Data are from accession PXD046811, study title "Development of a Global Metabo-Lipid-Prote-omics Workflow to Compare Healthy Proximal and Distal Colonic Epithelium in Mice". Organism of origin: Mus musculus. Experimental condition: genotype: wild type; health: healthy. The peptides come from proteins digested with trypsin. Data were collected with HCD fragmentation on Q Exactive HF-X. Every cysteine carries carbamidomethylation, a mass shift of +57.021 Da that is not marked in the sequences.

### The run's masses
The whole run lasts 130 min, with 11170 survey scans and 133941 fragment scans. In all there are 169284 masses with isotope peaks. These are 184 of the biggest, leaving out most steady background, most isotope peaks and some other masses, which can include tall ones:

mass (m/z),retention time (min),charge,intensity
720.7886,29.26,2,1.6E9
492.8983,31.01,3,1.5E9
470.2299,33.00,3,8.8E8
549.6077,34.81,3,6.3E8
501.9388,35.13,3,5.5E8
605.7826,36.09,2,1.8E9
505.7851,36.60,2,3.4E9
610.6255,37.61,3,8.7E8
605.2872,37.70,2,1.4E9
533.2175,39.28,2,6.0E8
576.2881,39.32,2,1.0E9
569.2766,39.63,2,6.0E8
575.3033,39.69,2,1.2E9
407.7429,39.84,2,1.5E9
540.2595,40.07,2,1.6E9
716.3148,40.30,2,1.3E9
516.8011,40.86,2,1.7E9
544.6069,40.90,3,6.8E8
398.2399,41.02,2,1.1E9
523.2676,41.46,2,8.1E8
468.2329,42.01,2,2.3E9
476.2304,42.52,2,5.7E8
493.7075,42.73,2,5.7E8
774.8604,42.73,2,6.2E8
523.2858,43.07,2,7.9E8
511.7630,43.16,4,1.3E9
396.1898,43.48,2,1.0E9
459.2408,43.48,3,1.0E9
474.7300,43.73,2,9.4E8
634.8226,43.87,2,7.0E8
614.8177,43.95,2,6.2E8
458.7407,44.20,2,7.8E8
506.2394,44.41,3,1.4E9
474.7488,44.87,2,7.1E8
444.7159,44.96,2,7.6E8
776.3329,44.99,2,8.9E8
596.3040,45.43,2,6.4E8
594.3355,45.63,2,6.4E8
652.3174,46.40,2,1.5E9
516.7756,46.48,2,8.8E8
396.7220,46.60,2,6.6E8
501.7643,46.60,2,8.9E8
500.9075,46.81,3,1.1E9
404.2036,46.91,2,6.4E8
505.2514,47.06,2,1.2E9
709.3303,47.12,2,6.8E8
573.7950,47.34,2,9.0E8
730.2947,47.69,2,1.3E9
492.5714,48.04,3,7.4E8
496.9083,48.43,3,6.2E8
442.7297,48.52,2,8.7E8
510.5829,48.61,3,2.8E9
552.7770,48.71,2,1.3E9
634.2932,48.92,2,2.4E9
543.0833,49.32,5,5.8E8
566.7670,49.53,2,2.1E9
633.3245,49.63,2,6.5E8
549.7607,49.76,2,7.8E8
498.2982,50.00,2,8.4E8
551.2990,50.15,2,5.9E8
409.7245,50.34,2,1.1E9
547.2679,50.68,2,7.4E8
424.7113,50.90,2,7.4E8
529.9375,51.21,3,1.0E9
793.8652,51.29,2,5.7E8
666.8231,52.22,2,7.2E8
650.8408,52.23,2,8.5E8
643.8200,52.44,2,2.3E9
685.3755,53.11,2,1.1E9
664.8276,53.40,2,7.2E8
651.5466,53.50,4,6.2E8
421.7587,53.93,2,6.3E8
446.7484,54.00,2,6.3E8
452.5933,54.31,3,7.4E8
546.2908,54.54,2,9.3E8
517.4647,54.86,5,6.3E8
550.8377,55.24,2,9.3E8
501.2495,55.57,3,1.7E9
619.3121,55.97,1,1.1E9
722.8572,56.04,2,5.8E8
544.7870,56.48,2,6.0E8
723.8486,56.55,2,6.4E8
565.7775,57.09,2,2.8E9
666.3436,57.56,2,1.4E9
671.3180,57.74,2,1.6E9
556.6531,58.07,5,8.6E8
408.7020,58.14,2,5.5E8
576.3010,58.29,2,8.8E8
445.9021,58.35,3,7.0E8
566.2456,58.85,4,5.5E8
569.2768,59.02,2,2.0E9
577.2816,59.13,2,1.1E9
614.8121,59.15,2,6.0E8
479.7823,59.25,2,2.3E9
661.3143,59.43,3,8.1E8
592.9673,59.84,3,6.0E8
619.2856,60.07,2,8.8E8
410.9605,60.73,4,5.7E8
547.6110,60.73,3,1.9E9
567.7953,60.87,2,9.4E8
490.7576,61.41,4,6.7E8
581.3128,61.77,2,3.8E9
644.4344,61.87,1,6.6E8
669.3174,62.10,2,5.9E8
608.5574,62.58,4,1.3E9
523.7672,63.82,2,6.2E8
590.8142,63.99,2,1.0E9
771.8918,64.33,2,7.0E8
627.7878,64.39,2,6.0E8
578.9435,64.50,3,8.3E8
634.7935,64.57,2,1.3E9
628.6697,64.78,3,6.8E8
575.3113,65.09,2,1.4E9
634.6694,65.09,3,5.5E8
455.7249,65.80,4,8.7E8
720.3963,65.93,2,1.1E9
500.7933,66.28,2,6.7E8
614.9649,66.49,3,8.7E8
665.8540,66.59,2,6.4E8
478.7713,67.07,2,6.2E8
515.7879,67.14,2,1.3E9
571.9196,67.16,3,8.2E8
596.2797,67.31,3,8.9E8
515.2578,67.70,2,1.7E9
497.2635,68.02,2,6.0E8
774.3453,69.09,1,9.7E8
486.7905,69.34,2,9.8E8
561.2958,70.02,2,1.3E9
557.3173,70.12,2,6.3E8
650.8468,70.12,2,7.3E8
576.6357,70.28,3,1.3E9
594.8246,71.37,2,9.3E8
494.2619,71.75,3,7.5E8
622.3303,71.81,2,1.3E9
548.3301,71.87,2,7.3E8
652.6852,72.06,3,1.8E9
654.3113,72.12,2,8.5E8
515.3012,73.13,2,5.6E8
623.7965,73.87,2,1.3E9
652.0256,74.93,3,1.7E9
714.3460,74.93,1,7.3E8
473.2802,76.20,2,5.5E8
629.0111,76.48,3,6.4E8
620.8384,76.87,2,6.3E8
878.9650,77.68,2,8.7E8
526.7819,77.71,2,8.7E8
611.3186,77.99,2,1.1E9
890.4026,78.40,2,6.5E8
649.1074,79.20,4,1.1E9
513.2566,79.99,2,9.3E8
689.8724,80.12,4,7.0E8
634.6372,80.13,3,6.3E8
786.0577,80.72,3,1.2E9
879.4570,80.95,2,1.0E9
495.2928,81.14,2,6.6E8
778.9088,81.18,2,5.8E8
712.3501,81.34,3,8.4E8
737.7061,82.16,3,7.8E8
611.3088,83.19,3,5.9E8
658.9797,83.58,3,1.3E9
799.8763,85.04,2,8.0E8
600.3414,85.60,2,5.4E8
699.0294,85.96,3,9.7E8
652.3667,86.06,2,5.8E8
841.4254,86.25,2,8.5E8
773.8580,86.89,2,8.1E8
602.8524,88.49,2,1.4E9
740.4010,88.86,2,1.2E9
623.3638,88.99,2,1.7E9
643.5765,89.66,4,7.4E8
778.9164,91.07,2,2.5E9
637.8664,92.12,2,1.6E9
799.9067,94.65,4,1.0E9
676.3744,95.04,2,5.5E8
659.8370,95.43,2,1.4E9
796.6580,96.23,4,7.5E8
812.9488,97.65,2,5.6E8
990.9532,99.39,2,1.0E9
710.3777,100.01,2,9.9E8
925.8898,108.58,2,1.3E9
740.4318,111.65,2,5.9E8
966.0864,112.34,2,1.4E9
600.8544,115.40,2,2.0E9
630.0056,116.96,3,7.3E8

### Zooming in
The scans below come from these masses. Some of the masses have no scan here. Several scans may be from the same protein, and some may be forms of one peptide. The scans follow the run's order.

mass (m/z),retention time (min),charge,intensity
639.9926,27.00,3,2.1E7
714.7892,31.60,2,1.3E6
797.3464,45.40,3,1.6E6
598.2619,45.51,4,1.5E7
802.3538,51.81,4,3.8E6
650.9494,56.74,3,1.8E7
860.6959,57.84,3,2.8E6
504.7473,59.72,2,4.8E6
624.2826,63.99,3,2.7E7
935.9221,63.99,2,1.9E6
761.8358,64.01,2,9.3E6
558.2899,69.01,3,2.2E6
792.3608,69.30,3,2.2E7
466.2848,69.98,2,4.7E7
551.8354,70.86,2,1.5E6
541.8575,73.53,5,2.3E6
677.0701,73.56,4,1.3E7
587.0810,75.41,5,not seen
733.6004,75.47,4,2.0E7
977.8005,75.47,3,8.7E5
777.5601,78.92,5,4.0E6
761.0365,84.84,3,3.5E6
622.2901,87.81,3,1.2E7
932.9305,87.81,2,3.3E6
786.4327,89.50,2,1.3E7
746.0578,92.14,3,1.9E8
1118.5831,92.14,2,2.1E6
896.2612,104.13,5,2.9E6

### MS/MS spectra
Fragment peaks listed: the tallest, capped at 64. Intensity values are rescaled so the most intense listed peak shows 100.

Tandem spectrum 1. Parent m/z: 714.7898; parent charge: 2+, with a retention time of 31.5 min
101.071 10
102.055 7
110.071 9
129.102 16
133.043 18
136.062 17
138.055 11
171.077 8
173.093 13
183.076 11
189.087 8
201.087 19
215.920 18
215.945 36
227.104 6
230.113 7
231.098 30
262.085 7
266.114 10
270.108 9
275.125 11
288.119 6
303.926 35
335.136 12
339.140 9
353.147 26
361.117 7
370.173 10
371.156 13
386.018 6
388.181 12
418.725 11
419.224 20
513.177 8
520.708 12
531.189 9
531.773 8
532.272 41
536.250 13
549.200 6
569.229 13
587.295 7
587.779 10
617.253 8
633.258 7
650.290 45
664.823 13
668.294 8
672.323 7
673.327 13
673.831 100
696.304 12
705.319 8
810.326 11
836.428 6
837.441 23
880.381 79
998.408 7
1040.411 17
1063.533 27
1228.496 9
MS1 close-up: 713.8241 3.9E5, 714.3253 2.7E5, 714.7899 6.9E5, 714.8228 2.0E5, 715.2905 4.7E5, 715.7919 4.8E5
Annotated peaks:
y2: 231.098
y5: 569.229
y6: 668.294
y8: 880.381
y9: 1040.411
y9++: 520.708
y11: 1228.496
b2: 201.087
b3: 288.119
b5: 549.200
y6-H2O: 650.290
b2-H2O: 183.076
b3-H2O: 270.108
b4-H2O: 371.156
b5-H2O: 531.189
a1: 102.055
a2: 173.093
int. SHN: 339.140
int. PDVSH: 536.250
imm. H: 110.071
imm. C(cam): 133.043
Putative IDs:
#1 EASTCPDVSHNPD | very strong, 99%
From: Mucin-2 (Muc2, Q80Z19)

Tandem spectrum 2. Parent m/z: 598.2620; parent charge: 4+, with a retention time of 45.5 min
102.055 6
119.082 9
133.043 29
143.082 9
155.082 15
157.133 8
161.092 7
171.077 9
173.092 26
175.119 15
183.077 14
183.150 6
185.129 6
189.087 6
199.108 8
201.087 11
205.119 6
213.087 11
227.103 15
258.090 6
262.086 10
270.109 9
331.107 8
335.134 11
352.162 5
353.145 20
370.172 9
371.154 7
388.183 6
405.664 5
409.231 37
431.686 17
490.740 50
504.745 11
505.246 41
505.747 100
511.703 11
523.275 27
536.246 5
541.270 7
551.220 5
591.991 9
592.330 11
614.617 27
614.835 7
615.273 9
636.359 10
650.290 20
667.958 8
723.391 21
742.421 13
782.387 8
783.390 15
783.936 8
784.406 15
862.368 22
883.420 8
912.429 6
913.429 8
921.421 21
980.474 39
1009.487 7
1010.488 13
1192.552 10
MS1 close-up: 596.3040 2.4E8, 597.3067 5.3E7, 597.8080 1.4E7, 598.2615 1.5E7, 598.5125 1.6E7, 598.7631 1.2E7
Annotated peaks:
y1: 175.119
y3: 409.231
y3++: 205.119
y4: 523.275
y5: 636.359
y6: 723.391
y7: 883.420
y8: 980.474
y8++: 490.740
y10: 1192.552
y16++: 921.421
y16+++: 614.617
y17+++: 667.958
b2: 201.087
b2-H2O: 183.077
b3-H2O: 270.109
b4-H2O: 371.154
a1: 102.055
a2: 173.092
int. PDVSH: 536.246
int. PDVSHN: 650.290
imm. C(cam): 133.043
Putative IDs:
#1 EASTCPDVSHNPDPCSLNPHR | very strong, 99%
From: Mucin-2 (Muc2, Q80Z19)

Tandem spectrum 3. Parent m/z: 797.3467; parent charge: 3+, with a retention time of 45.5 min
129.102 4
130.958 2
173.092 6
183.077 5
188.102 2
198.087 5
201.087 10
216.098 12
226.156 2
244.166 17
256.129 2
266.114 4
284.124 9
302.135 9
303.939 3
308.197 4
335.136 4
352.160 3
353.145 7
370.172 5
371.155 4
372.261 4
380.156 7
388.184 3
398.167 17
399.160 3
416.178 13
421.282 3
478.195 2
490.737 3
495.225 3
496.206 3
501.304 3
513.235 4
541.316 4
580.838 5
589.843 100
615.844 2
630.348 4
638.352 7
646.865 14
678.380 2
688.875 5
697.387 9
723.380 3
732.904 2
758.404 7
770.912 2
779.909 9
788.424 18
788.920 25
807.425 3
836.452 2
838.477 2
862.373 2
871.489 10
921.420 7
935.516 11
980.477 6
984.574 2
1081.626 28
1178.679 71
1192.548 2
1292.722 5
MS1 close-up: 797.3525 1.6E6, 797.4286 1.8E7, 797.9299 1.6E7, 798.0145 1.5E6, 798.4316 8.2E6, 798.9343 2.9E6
Same neutral mass as scan 2, at another charge and at about the same time. Shared peaks include scan 2's b2, y6, y8, y8++, y10 and y16++.
Annotated peaks:
y6: 723.380
y8: 980.477
y8++: 490.737
y10: 1192.548
y16++: 921.420
b2: 201.087
b2-H2O: 183.077
b4-H2O: 371.155
a2: 173.092
Putative IDs:
#1 EASTCPDVSHNPDPCSLNPHR | strong, 85%
From: Mucin-2 (Muc2, Q80Z19)
Probably co-isolated: EATNPPIIQEEKPK/2 at m/z 797.43, with y2 244.166, b3 302.135, y3 372.261, b4 416.178, y4 501.304, y5 630.348, y6 758.404, b8 836.452, y7 871.489, y8 984.574, y9 1081.626, y10 1178.679, y11 1292.722

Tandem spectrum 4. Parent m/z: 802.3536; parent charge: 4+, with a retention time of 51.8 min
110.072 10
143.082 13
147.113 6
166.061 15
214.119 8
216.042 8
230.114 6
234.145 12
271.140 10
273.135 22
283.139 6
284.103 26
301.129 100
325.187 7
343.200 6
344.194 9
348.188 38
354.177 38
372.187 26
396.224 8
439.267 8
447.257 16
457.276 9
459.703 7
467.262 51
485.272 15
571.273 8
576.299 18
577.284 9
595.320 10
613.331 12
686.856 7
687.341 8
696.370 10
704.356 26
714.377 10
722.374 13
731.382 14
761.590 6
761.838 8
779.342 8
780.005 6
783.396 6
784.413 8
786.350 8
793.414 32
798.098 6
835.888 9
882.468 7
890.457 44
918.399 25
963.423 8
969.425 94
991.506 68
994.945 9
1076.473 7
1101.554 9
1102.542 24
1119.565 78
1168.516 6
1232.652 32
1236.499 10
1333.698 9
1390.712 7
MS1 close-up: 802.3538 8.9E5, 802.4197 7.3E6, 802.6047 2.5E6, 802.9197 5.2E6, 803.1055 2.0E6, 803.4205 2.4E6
Annotated peaks:
y4: 577.284
y7: 918.399
y7++: 459.703
y9: 1076.473
y10: 1236.499
y20++: 1168.516
y20+++: 779.342
y25+++: 969.425
y26++++: 761.590
b2: 301.129
a2: 273.135
p-NH3++++: 798.098
int. PTKEN(deam): 571.273
imm. H: 110.072
y26++++ isotope: 761.838
Putative IDs:
#1 YHPTKEN(deam)GGDRETFTHVCSAPEDIECR | weak, 50%
From: Mucin-2 (Muc2, Q80Z19), if the peptide is right

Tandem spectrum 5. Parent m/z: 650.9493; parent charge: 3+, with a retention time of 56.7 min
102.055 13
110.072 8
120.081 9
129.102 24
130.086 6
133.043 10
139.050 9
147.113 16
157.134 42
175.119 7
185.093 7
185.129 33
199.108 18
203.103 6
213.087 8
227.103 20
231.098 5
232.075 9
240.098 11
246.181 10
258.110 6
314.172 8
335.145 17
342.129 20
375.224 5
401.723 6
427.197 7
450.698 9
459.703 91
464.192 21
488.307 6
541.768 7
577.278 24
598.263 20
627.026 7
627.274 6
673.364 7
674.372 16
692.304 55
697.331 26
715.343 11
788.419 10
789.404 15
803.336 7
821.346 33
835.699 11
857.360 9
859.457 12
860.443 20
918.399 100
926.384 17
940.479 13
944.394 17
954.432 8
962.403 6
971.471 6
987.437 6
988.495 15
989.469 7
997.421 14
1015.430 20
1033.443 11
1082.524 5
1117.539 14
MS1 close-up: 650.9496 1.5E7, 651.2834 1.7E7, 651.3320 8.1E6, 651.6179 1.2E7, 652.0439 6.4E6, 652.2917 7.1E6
Annotated peaks:
y1: 175.119
y3: 464.192
y4: 577.278
y5: 692.304
y6: 821.346
y7: 918.399
y7++: 459.703
b2: 231.098
b6: 715.343
b8: 962.403
b9: 1033.443
y6-H2O: 803.336
y7-H2O++: 450.698
b2-H2O: 213.087
b5-H2O: 598.263
b6-H2O: 697.331
b7-H2O: 857.360
b8-H2O: 944.394
b9-H2O: 1015.430
a1: 102.055
a2: 203.103
int. PE-CO: 199.108
int. PE: 227.103
int. PED: 342.129
imm. H: 110.072
imm. F: 120.081
imm. C(cam): 133.043
Putative IDs:
#1 ETFTHVCSAPEDIECR | very strong, 99%
From: Mucin-2 (Muc2, Q80Z19)

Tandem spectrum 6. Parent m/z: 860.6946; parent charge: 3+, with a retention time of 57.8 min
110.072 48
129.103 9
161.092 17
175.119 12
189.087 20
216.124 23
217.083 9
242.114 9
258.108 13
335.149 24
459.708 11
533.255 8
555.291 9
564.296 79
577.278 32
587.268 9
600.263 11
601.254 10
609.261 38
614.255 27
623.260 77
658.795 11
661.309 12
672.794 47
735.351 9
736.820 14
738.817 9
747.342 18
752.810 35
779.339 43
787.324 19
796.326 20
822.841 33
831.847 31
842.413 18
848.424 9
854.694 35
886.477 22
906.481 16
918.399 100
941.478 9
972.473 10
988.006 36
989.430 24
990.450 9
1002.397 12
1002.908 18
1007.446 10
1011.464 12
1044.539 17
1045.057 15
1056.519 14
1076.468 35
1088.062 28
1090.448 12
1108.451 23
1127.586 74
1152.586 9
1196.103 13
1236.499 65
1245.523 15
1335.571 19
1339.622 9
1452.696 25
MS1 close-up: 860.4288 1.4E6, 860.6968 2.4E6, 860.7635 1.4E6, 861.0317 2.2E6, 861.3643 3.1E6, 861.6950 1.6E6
Against scan 5, this peptide measures about 629.24 Da heavier. Shared peaks include scan 5's y1, y4, y7 and y7++.
Annotated peaks:
y1: 175.119
y2: 335.149
y4: 577.278
y7: 918.399
y7++: 459.708
y8: 989.430
y9: 1076.468
y10: 1236.499
y11: 1335.571
y12++: 736.820
y20+++: 779.339
b10: 1108.451
b11: 1245.523
b11++: 623.260
b12++: 672.794
b13++: 752.810
b14++: 796.326
b15++: 831.847
b18++: 1002.397
b10-H2O: 1090.448
b11-H2O++: 614.255
b14-H2O++: 787.324
b15-H2O++: 822.841
a2: 217.083
p-H2O+++: 854.694
imm. H: 110.072
Putative IDs:
#1 EN(deam)GGDRETFTHVCSAPEDIECR | moderate, 80%
From: Mucin-2 (Muc2, Q80Z19), if the peptide is right

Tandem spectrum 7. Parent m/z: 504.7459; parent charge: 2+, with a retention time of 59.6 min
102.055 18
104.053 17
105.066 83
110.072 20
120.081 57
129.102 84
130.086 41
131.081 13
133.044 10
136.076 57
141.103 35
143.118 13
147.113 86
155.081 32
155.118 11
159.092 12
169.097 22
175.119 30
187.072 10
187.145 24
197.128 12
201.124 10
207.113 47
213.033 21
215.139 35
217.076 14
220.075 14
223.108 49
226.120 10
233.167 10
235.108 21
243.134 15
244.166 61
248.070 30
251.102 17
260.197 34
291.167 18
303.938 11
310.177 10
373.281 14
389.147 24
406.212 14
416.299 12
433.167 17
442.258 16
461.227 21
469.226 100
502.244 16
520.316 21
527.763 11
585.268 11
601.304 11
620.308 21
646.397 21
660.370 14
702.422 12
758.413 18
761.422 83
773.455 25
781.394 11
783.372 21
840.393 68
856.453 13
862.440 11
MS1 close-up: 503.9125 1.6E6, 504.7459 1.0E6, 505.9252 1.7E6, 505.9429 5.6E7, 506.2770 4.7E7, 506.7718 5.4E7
Annotated peaks:
y1: 147.113
y3: 406.212
y5: 620.308
y6: 783.372
y7: 840.393
y8++: 469.226
b2: 169.097
b3: 226.120
y1-H2O: 129.102
y1-NH3: 130.086
b6-H2O: 585.268
a2: 141.103
imm. C(cam): 133.044
imm. Y: 136.076
Putative IDs:
#1 APGYDVCVK | very strong, 99%
From: Mucin-2 (Muc2, Q80Z19)

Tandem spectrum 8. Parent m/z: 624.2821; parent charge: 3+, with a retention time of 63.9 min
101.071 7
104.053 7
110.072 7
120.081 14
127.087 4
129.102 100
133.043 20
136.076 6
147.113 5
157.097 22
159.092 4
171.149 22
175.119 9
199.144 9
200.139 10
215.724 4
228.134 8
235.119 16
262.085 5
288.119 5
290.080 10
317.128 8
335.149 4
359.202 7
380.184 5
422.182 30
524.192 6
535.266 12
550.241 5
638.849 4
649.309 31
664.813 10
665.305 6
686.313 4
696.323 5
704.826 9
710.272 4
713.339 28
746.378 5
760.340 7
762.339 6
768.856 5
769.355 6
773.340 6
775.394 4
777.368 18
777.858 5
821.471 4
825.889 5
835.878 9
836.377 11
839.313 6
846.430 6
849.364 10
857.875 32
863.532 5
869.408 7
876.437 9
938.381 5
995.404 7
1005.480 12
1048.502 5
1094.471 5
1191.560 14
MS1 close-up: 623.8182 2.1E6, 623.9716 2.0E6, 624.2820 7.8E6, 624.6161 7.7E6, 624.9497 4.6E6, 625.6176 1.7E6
Annotated peaks:
y1: 175.119
y2: 335.149
y3: 422.182
y4: 535.266
y5: 649.309
y6: 777.368
y7: 876.437
y8: 1005.480
y9: 1191.560
y10++: 664.813
y11++: 713.339
y12++: 777.858
y13++: 857.875
b2: 157.097
b3: 317.128
b8: 995.404
b9: 1094.471
b13++: 768.856
y6-NH3: 760.340
y6-H2O++: 380.184
y11-NH3++: 704.826
y13-NH3++: 849.364
a2: 129.102
int. VQ-CO: 200.139
int. VQ: 228.134
int. PH: 235.119
int. CE-CO: 262.085
int. CE: 290.080
int. CEPH: 524.192
int. EPHW: 550.241
imm. Q: 101.071
imm. H: 110.072
imm. C(cam): 133.043
imm. W: 159.092
b13++ isotope: 769.355
Putative IDs:
#1 GVCEPHWEVQNISCR | very strong, 99%
From: Mucin-2 (Muc2, Q80Z19)

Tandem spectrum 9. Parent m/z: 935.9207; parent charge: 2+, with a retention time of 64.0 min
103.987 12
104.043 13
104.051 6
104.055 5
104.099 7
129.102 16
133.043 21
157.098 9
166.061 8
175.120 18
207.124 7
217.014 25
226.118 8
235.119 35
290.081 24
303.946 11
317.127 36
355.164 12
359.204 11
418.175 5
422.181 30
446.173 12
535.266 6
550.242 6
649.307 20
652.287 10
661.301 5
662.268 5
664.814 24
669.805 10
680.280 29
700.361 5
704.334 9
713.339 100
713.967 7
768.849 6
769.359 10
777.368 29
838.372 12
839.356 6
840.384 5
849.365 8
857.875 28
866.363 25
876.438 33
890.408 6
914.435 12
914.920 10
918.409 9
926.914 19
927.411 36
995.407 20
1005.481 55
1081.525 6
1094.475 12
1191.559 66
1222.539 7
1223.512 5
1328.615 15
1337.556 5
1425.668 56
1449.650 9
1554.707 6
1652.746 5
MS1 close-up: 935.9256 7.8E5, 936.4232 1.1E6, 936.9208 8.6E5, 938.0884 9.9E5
Same neutral mass as scan 8, at another charge and at about the same time. The peaks in common include that scan's y5, y6, y7, y8, y9, y10++, y11++ and y13++.
Annotated peaks:
y1: 175.120
y3: 422.181
y4: 535.266
y5: 649.307
y6: 777.368
y7: 876.438
y8: 1005.481
y9: 1191.559
y10: 1328.615
y10++: 664.814
y11: 1425.668
y11++: 713.339
y12: 1554.707
y13++: 857.875
b2: 157.098
b3: 317.127
b4: 446.173
b6: 680.280
b7: 866.363
b8: 995.407
b9: 1094.475
b10: 1222.539
b12: 1449.650
b13++: 768.849
y11-H2O++: 704.334
y13-NH3++: 849.365
b6-H2O: 662.268
a2: 129.102
a4: 418.175
a6: 652.287
a7: 838.372
p-H2O++: 926.914
p-NH3++: 927.411
int. PH-CO: 207.124
int. PH: 235.119
int. CE: 290.081
int. EPHW: 550.242
imm. C(cam): 133.043
Putative IDs:
#1 GVCEPHWEVQNISCR | very strong, 99%
From: Mucin-2 (Muc2, Q80Z19)

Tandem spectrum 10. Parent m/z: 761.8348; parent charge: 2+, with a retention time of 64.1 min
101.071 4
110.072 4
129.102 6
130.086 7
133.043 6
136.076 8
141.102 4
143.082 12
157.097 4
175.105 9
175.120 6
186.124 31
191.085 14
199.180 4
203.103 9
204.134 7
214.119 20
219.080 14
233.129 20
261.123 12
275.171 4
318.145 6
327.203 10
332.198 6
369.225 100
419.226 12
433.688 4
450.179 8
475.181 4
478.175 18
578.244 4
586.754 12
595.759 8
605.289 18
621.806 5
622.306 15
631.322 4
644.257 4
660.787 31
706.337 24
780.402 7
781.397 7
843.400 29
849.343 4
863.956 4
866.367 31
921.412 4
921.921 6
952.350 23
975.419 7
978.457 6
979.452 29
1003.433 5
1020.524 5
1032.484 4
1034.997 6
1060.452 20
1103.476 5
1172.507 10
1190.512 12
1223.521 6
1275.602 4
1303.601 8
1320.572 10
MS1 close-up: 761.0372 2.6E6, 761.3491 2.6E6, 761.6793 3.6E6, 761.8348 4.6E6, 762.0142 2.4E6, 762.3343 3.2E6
Annotated peaks:
y1: 175.120
y3: 369.225
y5: 631.322
y7: 843.400
y8: 1003.433
y9: 1060.452
y10: 1223.521
y11: 1320.572
y11++: 660.787
b2: 203.103
int. PYG: 318.145
int. PDFD: 475.181
int. PYGC: 478.175
imm. C(cam): 133.043
imm. Y: 136.076
Putative IDs:
#1 TTPYGCPDFDPPR | very strong, 99%
From: Mucin-2 (Muc2, Q80Z19)

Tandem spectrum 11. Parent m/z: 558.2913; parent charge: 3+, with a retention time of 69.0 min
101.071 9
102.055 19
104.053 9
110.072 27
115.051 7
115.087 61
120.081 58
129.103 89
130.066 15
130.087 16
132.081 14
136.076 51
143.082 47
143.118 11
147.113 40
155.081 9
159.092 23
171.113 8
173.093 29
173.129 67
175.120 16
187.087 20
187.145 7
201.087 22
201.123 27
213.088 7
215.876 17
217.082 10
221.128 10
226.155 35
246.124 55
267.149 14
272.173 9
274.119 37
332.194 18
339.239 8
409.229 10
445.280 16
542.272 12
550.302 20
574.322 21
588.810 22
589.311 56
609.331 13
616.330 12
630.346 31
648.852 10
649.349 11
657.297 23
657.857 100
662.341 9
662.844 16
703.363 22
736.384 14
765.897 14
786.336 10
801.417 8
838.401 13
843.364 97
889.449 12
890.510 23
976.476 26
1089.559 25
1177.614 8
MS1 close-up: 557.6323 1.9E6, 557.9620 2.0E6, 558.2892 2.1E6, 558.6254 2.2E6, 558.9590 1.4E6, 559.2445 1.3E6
Annotated peaks:
y1: 147.113
y3: 332.194
y4: 445.280
y5: 574.322
y6: 703.363
y7: 889.449
y8: 976.476
y9: 1089.559
y10++: 609.331
y11++: 657.857
y13++: 765.897
y14++: 801.417
b2: 143.082
y1-H2O: 129.103
y1-NH3: 130.087
y11-H2O++: 648.852
y11-NH3++: 649.349
b12-H2O++: 662.341
a2: 115.087
int. PKL: 339.239
imm. Q: 101.071
imm. E: 102.055
imm. W: 159.092
Putative IDs:
#1 AATDPKLSWEELGQK | very strong, 99%
From: Mucin-2 (Muc2, Q80Z19)

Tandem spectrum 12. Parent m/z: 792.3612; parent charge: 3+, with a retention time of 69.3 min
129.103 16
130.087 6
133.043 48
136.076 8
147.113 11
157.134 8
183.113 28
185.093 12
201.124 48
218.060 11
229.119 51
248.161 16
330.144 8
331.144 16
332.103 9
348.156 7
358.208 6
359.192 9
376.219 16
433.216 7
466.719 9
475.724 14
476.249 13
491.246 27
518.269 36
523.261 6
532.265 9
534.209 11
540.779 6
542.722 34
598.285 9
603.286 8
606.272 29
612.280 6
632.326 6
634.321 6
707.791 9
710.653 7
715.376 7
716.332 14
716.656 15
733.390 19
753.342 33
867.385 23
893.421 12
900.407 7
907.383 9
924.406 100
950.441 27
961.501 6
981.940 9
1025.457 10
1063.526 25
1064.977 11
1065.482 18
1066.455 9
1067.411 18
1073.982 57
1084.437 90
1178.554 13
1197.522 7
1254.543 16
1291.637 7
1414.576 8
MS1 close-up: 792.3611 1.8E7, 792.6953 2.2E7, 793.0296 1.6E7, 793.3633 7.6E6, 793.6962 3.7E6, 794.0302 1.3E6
Annotated peaks:
y1: 147.113
y2: 248.161
y3: 376.219
y4: 491.246
y5: 606.272
y6: 753.342
y7: 867.385
y8: 924.406
y9: 1084.437
y9++: 542.722
y10: 1197.522
y11: 1254.543
y12: 1414.576
y12++: 707.791
y16++: 900.407
y17++: 981.940
y18++: 1025.457
y19++: 1073.982
b2: 229.119
b9: 961.501
b11: 1178.554
b12: 1291.637
y1-H2O: 129.103
y1-NH3: 130.087
y3-H2O: 358.208
y3-NH3: 359.192
y8-NH3: 907.383
y9-NH3: 1067.411
y9-NH3++: 534.209
y19-H2O++: 1064.977
a2: 201.124
int. PS: 185.093
int. CG: 218.060
int. PSY-H2O: 330.144
int. CGL: 331.144
int. CGN: 332.103
int. PSY: 348.156
int. PSYK: 476.249
int. PSYKGT: 634.321
imm. C(cam): 133.043
imm. Y: 136.076
y19-H2O++ isotope: 1065.482
Putative IDs:
#1 LDPSYKGTVCGLCGNFDDQTK | very strong, 99%
From: Mucin-2 (Muc2, Q80Z19)

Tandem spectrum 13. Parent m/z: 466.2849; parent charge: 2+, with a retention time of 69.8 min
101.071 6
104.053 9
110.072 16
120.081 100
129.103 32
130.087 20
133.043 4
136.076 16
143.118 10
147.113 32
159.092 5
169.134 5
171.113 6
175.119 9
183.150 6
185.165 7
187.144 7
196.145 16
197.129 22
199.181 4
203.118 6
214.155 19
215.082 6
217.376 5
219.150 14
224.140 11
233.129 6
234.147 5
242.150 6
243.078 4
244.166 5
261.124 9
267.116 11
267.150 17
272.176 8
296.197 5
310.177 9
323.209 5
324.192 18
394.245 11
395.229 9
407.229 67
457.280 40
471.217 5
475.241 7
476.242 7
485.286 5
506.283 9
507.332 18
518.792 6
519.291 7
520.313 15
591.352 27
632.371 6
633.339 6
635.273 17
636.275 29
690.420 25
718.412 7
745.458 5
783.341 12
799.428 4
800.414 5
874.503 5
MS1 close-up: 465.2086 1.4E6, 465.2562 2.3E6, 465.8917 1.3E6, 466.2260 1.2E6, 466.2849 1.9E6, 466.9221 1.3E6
Annotated peaks:
y1: 147.113
y2: 310.177
y3: 407.229
y4: 520.313
y5: 591.352
y6: 690.420
b2: 242.150
y1-H2O: 129.103
y1-NH3: 130.087
b2-H2O: 224.140
b3-H2O: 323.209
b3-NH3: 324.192
b4-H2O: 394.245
b4-NH3: 395.229
b5-H2O: 507.332
a1: 101.071
a2: 214.155
p-H2O++: 457.280
int. VA-CO: 143.118
int. VA: 171.113
int. PY-CO: 233.129
int. PY: 261.124
imm. Y: 136.076
Putative IDs:
#1 QLVALPYK | very strong, 99%
From: Mucin-2 (Muc2, Q80Z19)

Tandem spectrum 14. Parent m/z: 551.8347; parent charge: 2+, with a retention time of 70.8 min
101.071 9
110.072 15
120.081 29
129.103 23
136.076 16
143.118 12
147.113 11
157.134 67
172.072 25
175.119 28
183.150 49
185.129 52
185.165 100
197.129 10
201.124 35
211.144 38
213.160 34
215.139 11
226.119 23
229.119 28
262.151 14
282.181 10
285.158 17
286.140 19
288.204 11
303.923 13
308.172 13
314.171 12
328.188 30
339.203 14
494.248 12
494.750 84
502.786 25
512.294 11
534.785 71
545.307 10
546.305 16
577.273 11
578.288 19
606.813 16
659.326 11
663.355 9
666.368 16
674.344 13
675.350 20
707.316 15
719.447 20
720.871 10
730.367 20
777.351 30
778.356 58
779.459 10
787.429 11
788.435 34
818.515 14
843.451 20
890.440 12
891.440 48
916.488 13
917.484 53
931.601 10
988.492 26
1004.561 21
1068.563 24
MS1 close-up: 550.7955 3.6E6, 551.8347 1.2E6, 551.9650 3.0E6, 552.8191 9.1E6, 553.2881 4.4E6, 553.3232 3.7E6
Annotated peaks:
y1: 147.113
y6: 719.447
y7: 818.515
y8: 931.601
b1: 172.072
b2: 285.158
y1-H2O: 129.103
imm. Q: 101.071
imm. Y: 136.076
Putative IDs:
#1 (carb)-QLVALPYKK | very weak, 30%
From: Mucin-2 (Muc2, Q80Z19), if the peptide is right

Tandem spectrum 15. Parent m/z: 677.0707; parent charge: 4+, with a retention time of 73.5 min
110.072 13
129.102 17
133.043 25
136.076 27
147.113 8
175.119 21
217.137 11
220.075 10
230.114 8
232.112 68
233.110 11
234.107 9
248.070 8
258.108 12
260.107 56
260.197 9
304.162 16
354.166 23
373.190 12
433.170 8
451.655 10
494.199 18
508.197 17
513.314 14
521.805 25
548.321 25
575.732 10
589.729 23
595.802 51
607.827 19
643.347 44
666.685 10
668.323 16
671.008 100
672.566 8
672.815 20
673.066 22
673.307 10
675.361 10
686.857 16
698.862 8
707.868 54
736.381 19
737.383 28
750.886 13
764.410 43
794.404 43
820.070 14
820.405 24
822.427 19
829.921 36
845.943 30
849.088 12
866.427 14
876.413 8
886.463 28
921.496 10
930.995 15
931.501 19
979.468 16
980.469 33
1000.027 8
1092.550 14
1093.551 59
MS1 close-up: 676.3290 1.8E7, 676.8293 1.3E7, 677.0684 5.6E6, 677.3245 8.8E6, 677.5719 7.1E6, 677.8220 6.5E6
Annotated peaks:
y1: 175.119
y2: 304.162
y8++: 521.805
y10++: 607.827
y11++: 643.347
y12++: 707.868
y13++: 764.410
y14++: 845.943
y16++: 930.995
y17+++: 666.685
y20+++: 820.070
y21+++: 849.088
b2: 248.070
b7++: 451.655
b8++: 508.197
b9++: 589.729
y12-H2O++: 698.862
a1: 133.043
a2: 220.075
p-H2O++++: 672.566
p-NH3++++: 672.815
int. EAG: 258.108
imm. H: 110.072
imm. Y: 136.076
p-NH3++++ isotope: 673.066
y20+++ isotope: 820.405
y16++ isotope: 931.501
Putative IDs:
#1 CSCYHHGLYLEAGDVILRQEER | very strong, 99%
From: Mucin-2 (Muc2, Q80Z19)
Probably co-isolated: CVLNEGMPIYR/2 at m/z 676.33, with b2 260.107, b3 373.190, y4 548.321, y6 736.381, y8 979.468, y9 1092.550

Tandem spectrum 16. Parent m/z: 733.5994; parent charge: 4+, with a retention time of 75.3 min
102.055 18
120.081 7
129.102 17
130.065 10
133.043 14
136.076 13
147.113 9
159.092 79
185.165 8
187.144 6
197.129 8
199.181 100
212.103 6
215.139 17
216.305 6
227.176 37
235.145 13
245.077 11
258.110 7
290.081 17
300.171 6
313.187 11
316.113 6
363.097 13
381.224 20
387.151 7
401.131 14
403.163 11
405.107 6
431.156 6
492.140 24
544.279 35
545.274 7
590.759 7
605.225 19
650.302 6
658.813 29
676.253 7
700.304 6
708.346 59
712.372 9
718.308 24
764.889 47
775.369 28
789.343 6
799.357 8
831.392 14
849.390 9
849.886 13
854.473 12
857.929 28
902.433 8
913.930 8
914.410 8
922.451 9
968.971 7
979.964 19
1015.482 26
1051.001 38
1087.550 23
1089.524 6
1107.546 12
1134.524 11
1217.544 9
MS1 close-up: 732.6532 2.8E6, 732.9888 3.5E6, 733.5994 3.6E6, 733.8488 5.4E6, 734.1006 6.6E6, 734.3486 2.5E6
Annotated peaks:
y1: 147.113
y3: 381.224
y6: 775.369
y9: 1087.550
y9++: 544.279
y11++: 658.813
y12++: 708.346
y13++: 764.889
y14++: 857.929
y15++: 922.451
y16++: 979.964
y17++: 1015.482
y18++: 1051.001
y19++: 1107.546
b2: 227.176
b6: 718.308
b7: 831.392
b8: 902.433
b11: 1217.544
y1-H2O: 129.102
y11-NH3++: 650.302
y15-NH3++: 913.930
b6-H2O: 700.304
a2: 199.181
int. DE: 245.077
int. AAD: 258.110
int. CE: 290.081
int. WL: 300.171
int. PSK: 313.187
int. ADE: 316.113
int. SDC: 363.097
int. AADE: 387.151
int. CEI: 403.163
int. DCE: 405.107
int. DEW: 431.156
int. SDCE: 492.140
imm. E: 102.055
imm. C(cam): 133.043
imm. W: 159.092
Putative IDs:
#1 IISDCEIAADEWLVNDPSKPHCPHK | very strong, 99%
From: Mucin-2 (Muc2, Q80Z19)

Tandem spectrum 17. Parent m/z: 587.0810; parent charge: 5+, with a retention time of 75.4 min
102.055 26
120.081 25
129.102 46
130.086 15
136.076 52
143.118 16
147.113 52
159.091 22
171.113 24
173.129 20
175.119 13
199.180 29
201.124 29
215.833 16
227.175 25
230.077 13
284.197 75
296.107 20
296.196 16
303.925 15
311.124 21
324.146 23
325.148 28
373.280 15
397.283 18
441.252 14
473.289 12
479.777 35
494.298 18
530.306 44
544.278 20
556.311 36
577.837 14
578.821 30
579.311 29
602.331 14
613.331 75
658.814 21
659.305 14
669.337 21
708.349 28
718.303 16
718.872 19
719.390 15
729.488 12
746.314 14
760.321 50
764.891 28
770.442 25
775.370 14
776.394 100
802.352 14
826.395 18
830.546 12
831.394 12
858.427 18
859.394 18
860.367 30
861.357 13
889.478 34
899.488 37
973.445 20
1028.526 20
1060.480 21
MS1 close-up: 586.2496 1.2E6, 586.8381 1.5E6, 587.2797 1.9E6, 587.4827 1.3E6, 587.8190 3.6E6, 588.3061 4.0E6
Same neutral mass as scan 16, in a different charge state and at about the same time. Recurring here: scan 16's b6, b7, y1, y6, y9++, y11++, y12++ and y13++.
Annotated peaks:
y1: 147.113
y6: 775.370
y9++: 544.278
y11++: 658.814
y12++: 708.349
y13++: 764.891
b2: 227.175
b6: 718.303
b7: 831.394
y1-H2O: 129.102
y1-NH3: 130.086
b3-H2O: 296.196
a2: 199.180
imm. E: 102.055
imm. W: 159.091
Putative IDs:
#1 IISDCEIAADEWLVNDPSKPHCPHK | strong, 90%
From: Mucin-2 (Muc2, Q80Z19)

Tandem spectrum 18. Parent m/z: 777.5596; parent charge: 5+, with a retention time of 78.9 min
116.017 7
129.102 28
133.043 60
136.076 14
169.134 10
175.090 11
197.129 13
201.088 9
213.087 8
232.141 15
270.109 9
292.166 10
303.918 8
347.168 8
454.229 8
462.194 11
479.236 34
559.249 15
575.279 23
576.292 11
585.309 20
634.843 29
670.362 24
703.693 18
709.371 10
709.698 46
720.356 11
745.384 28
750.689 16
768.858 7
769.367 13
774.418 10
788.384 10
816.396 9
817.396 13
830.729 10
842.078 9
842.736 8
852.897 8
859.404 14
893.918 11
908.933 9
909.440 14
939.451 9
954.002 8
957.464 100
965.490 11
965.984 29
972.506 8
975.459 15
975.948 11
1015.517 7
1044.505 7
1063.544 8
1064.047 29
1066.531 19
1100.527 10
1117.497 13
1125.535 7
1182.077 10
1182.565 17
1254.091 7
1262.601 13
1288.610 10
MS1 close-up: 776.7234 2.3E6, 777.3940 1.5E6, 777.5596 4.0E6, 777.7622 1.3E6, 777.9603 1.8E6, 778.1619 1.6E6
Annotated peaks:
y2: 232.141
y3: 347.168
y4: 462.194
y5: 575.279
y7: 745.384
y9: 957.464
y9++: 479.236
y10: 1117.497
y10++: 559.249
b10++: 585.309
b11++: 634.843
b12++: 670.362
b19++: 1125.535
b19+++: 750.689
b20++: 1182.077
b20+++: 788.384
b21+++: 817.396
b22++: 1254.091
y9-H2O: 939.451
int. PD: 213.087
int. PDG: 270.109
imm. C(cam): 133.043
imm. Y: 136.076
Putative IDs:
#1 KPRPTSCQTLVAGYYHTECISGCVCPDGLLDDGR with an M+1 precursor | strong, 90%
From: Mucin-2 (Muc2, Q80Z19)

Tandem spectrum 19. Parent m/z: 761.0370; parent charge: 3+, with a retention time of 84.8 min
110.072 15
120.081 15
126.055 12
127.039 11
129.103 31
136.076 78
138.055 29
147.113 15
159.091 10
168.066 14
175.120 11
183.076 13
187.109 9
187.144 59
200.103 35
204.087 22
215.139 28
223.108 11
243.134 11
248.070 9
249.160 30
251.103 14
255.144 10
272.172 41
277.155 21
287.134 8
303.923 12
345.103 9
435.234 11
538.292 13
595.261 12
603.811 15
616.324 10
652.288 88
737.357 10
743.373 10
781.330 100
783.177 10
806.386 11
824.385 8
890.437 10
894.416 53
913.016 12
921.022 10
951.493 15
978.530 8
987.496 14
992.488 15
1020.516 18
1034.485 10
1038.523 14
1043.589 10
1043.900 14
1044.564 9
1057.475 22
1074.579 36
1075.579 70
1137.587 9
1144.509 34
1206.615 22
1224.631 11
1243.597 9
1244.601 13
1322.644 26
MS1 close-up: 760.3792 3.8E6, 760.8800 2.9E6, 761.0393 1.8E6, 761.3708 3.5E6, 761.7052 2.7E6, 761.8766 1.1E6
Annotated peaks:
y1: 175.120
y2: 272.172
y3: 435.234
y4: 595.261
y5: 652.288
y6: 781.330
y7: 894.416
y8: 1057.475
y9: 1144.509
y10: 1243.597
b2: 215.139
b9: 951.493
b10: 1038.523
b11: 1137.587
b12: 1224.631
y2-NH3: 255.144
b10-H2O: 1020.516
b12-H2O: 1206.615
b12-H2O++: 603.811
a2: 187.144
int. SV: 187.109
int. SY-CO: 223.108
int. LE: 243.134
int. YL-CO: 249.160
int. SY: 251.103
int. YL: 277.155
imm. H: 110.072
imm. Y: 136.076
y10 isotope: 1244.601
Putative IDs:
#1 TLN(deam)GIHSNISVSYLEGCYPR | moderate, 75%
#2 TLNGIHSN(deam)ISVSYLEGCYPR | very weak, 15%
Too few site-determining ions to place the modification firmly.
From: Mucin-2 (Muc2, Q80Z19)

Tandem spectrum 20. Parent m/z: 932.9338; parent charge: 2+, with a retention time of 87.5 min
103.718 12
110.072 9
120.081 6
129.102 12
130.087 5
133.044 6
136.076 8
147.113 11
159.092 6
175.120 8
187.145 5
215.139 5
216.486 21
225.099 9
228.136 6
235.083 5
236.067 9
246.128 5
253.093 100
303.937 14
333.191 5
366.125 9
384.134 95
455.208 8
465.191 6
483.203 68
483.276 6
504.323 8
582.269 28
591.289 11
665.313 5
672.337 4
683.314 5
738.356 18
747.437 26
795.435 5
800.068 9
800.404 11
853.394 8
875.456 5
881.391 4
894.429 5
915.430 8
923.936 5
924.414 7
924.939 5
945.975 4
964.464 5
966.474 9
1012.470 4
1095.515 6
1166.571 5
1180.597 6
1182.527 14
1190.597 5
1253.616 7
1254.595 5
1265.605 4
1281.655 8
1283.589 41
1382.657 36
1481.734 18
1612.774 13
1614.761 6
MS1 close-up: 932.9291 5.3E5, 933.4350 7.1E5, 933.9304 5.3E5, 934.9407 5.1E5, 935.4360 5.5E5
Annotated peaks:
y1: 147.113
y2: 333.191
y5: 591.289
y6: 738.356
y7: 853.394
y8: 966.474
y9: 1095.515
y10: 1182.527
y11: 1283.589
y12: 1382.657
y13: 1481.734
y14: 1612.774
b2: 253.093
b3: 384.134
b4: 483.203
b5: 582.269
b6: 683.314
b9: 1012.470
y1-H2O: 129.102
y1-NH3: 130.087
b2-H2O: 235.083
b3-H2O: 366.125
b4-H2O: 465.191
b6-H2O: 665.313
b8-H2O: 881.391
a2: 225.099
a4: 455.208
p-H2O++: 923.936
p-NH3++: 924.414
imm. H: 110.072
imm. F: 120.081
imm. W: 159.092
Putative IDs:
#1 DHMVVTSELDFGNSWK | very strong, 99%
From: Mucin-2 (Muc2, Q80Z19)

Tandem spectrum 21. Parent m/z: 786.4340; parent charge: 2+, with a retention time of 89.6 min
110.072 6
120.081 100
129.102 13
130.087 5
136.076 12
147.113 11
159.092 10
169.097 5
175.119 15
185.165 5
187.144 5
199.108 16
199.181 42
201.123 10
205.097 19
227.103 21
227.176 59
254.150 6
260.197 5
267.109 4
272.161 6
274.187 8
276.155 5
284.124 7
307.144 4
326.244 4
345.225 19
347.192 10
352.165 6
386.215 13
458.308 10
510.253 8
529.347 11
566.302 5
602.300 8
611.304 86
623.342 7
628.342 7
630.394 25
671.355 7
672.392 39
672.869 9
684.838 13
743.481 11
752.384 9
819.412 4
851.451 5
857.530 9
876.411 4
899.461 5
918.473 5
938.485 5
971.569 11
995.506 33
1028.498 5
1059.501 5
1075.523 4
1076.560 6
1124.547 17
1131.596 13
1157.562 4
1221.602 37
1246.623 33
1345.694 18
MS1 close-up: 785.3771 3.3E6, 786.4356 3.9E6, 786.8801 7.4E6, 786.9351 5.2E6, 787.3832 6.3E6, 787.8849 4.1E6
Annotated peaks:
y1: 175.119
y2: 274.187
y3: 345.225
y4: 458.308
y5: 529.347
y6: 630.394
y7: 743.481
y8: 857.530
y9: 971.569
y10: 1131.596
y10++: 566.302
y11: 1246.623
y12: 1345.694
b2: 227.176
b3: 326.244
a2: 199.181
Putative IDs:
#1 ILVDCNNLTALAVR | very strong, 99%
From: Mucin-2 (Muc2, Q80Z19)
Probably co-isolated: FGFPEGSVELYAEK/2 at m/z 786.88, with y1 147.113, b2 205.097, y2 276.155, y3 347.192, b3 352.165, y4 510.253, y5 623.342, y6 752.384, y7 851.451, y8 938.485, y9 995.506, y10 1124.547, y11 1221.602

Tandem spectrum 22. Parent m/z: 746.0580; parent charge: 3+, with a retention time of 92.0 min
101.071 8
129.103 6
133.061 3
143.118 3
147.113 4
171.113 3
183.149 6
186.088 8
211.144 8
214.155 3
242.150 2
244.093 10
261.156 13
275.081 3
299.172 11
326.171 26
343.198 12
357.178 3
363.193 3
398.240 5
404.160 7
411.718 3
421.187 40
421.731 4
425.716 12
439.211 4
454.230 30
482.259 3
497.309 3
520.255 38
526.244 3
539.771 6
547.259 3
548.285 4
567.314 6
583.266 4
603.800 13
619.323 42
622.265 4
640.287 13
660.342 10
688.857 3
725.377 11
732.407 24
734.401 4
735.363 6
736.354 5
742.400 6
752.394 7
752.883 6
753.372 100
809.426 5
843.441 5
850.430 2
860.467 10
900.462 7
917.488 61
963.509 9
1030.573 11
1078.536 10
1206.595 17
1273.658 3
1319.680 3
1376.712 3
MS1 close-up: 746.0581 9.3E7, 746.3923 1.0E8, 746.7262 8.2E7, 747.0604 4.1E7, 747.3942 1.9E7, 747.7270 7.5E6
Annotated peaks:
y1: 147.113
y2: 261.156
y3: 421.187
y4: 520.255
y5: 619.323
y6: 732.407
y7: 860.467
y8: 917.488
y9: 1030.573
y11: 1273.658
y13++: 742.400
b2: 171.113
b4: 439.211
b5: 526.244
b6: 640.287
b7: 753.372
b8: 850.430
b8++: 425.716
b9: 963.509
b9++: 482.259
b10: 1078.536
b10++: 539.771
b11: 1206.595
b11++: 603.800
b12: 1319.680
b12++: 660.342
b13: 1376.712
b13++: 688.857
b14++: 752.883
b15++: 809.426
y1-H2O: 129.103
y3-NH3: 404.160
y7-NH3: 843.441
y8-NH3: 900.462
b7-H2O: 735.363
a2: 143.118
a7: 725.377
int. IP-CO: 183.149
int. GQ: 186.088
int. IP: 211.144
int. QL-CO: 214.155
int. QL: 242.150
int. DQ: 244.093
int. CN: 275.081
int. QLG: 299.172
int. PLD: 326.171
int. LDQ: 357.178
int. GQIV: 398.240
int. PLDQ: 454.230
int. PLDQL: 567.314
imm. Q: 101.071
Putative IDs:
#1 AVMHSNIPLDQLGQIVVCNK | very strong, 99%
From: Mucin-2 (Muc2, Q80Z19)

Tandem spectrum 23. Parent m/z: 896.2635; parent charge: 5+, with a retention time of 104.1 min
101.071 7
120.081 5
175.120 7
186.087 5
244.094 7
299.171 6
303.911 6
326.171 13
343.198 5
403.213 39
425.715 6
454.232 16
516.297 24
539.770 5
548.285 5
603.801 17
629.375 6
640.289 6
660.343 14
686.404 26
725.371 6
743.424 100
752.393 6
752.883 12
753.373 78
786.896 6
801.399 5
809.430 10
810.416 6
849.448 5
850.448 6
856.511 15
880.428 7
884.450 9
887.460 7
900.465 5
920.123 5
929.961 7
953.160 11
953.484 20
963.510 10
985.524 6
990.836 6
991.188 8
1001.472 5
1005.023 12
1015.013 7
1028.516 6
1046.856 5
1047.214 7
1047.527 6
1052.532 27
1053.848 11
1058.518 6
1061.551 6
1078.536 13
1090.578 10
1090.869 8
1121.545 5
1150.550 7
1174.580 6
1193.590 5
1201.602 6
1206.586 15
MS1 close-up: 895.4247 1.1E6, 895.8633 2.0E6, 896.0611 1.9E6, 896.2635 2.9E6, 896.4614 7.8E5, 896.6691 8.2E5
Annotated peaks:
y1: 175.120
y3: 403.213
y4: 516.297
y5: 629.375
y6: 686.404
y7: 743.424
y8: 856.511
y15++: 880.428
y16++: 929.961
y18++: 1015.013
y24+++: 920.123
y25+++: 953.160
y26+++: 990.836
y28+++: 1052.532
b6: 640.289
b7: 753.373
b8++: 425.715
b9: 963.510
b10: 1078.536
b10++: 539.770
b11: 1206.586
b11++: 603.801
b12++: 660.343
b14++: 752.883
b15++: 809.430
b16-NH3++: 850.448
int. GQ: 186.087
int. DQ: 244.094
int. QLG: 299.171
int. PLD: 326.171
int. PLDQ: 454.232
imm. Q: 101.071
Putative IDs:
#1 AVMHSNIPLDQLGQIVVCNKEVGLVCKNEDQEIGGIIPMR with an M+3 precursor | strong, 90%
#2 AVMHSNIPLDQLGQIVVCN(deam)KEVGLVCKNEDQEIGGIIPMR with an M+2 precursor | very weak, 10%
Deamidation and a 13C precursor both add about 1 Da.
From: Mucin-2 (Muc2, Q80Z19)

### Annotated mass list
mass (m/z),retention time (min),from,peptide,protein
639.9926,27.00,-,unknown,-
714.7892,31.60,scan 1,EASTCPDVSHNPD,Muc2
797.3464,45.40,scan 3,EASTCPDVSHNPDPCSLNPHR,Muc2
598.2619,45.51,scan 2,EASTCPDVSHNPDPCSLNPHR,Muc2
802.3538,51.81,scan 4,YHPTKEN(deam)GGDRETFTHVCSAPEDIECR (only a guess),"Muc2, if the peptide is right"
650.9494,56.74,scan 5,ETFTHVCSAPEDIECR,Muc2
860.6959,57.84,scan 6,EN(deam)GGDRETFTHVCSAPEDIECR (uncertain),"Muc2, if the peptide is right"
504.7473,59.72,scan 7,APGYDVCVK,Muc2
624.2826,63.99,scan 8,GVCEPHWEVQNISCR,Muc2
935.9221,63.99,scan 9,GVCEPHWEVQNISCR,Muc2
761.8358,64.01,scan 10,TTPYGCPDFDPPR,Muc2
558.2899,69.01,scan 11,AATDPKLSWEELGQK,Muc2
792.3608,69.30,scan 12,LDPSYKGTVCGLCGNFDDQTK,Muc2
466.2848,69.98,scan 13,QLVALPYK,Muc2
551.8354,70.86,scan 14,(carb)-QLVALPYKK (only a guess),"Muc2, if the peptide is right"
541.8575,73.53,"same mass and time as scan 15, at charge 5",CSCYHHGLYLEAGDVILRQEER,Muc2
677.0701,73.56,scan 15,CSCYHHGLYLEAGDVILRQEER,Muc2
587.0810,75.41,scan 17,IISDCEIAADEWLVNDPSKPHCPHK,Muc2
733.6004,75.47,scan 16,IISDCEIAADEWLVNDPSKPHCPHK,Muc2
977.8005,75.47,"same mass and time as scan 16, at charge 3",IISDCEIAADEWLVNDPSKPHCPHK,Muc2
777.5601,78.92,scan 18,KPRPTSCQTLVAGYYHTECISGCVCPDGLLDDGR with an M+1 precursor,Muc2
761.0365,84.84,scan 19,TLN(deam)GIHSNISVSYLEGCYPR (site uncertain),Muc2
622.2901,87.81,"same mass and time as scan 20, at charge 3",DHMVVTSELDFGNSWK,Muc2
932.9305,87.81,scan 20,DHMVVTSELDFGNSWK,Muc2
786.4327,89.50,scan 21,ILVDCNNLTALAVR,Muc2
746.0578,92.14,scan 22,AVMHSNIPLDQLGQIVVCNK,Muc2
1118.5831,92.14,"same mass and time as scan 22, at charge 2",AVMHSNIPLDQLGQIVVCNK,Muc2
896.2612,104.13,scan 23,AVMHSNIPLDQLGQIVVCNKEVGLVCKNEDQEIGGIIPMR with an M+3 precursor,Muc2

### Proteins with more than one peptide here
- Scans 1, 2, 3, 5, 7, 8, 9, 10, 11, 12, 13, 15, 16, 17, 18, 19, 20, 21, 22 and 23: 17 peptides of Mucin-2 (Muc2, Q80Z19). These scans cover residues 716-737, 762-809, 978-998, 1005-1041, 1145-1164, 1318-1348, 2900-2954, 3808-3820, 3968-3975, 4041-4065 and 4201-4209 of its 4576 residues. Scans 4, 6 and 14 may belong here too.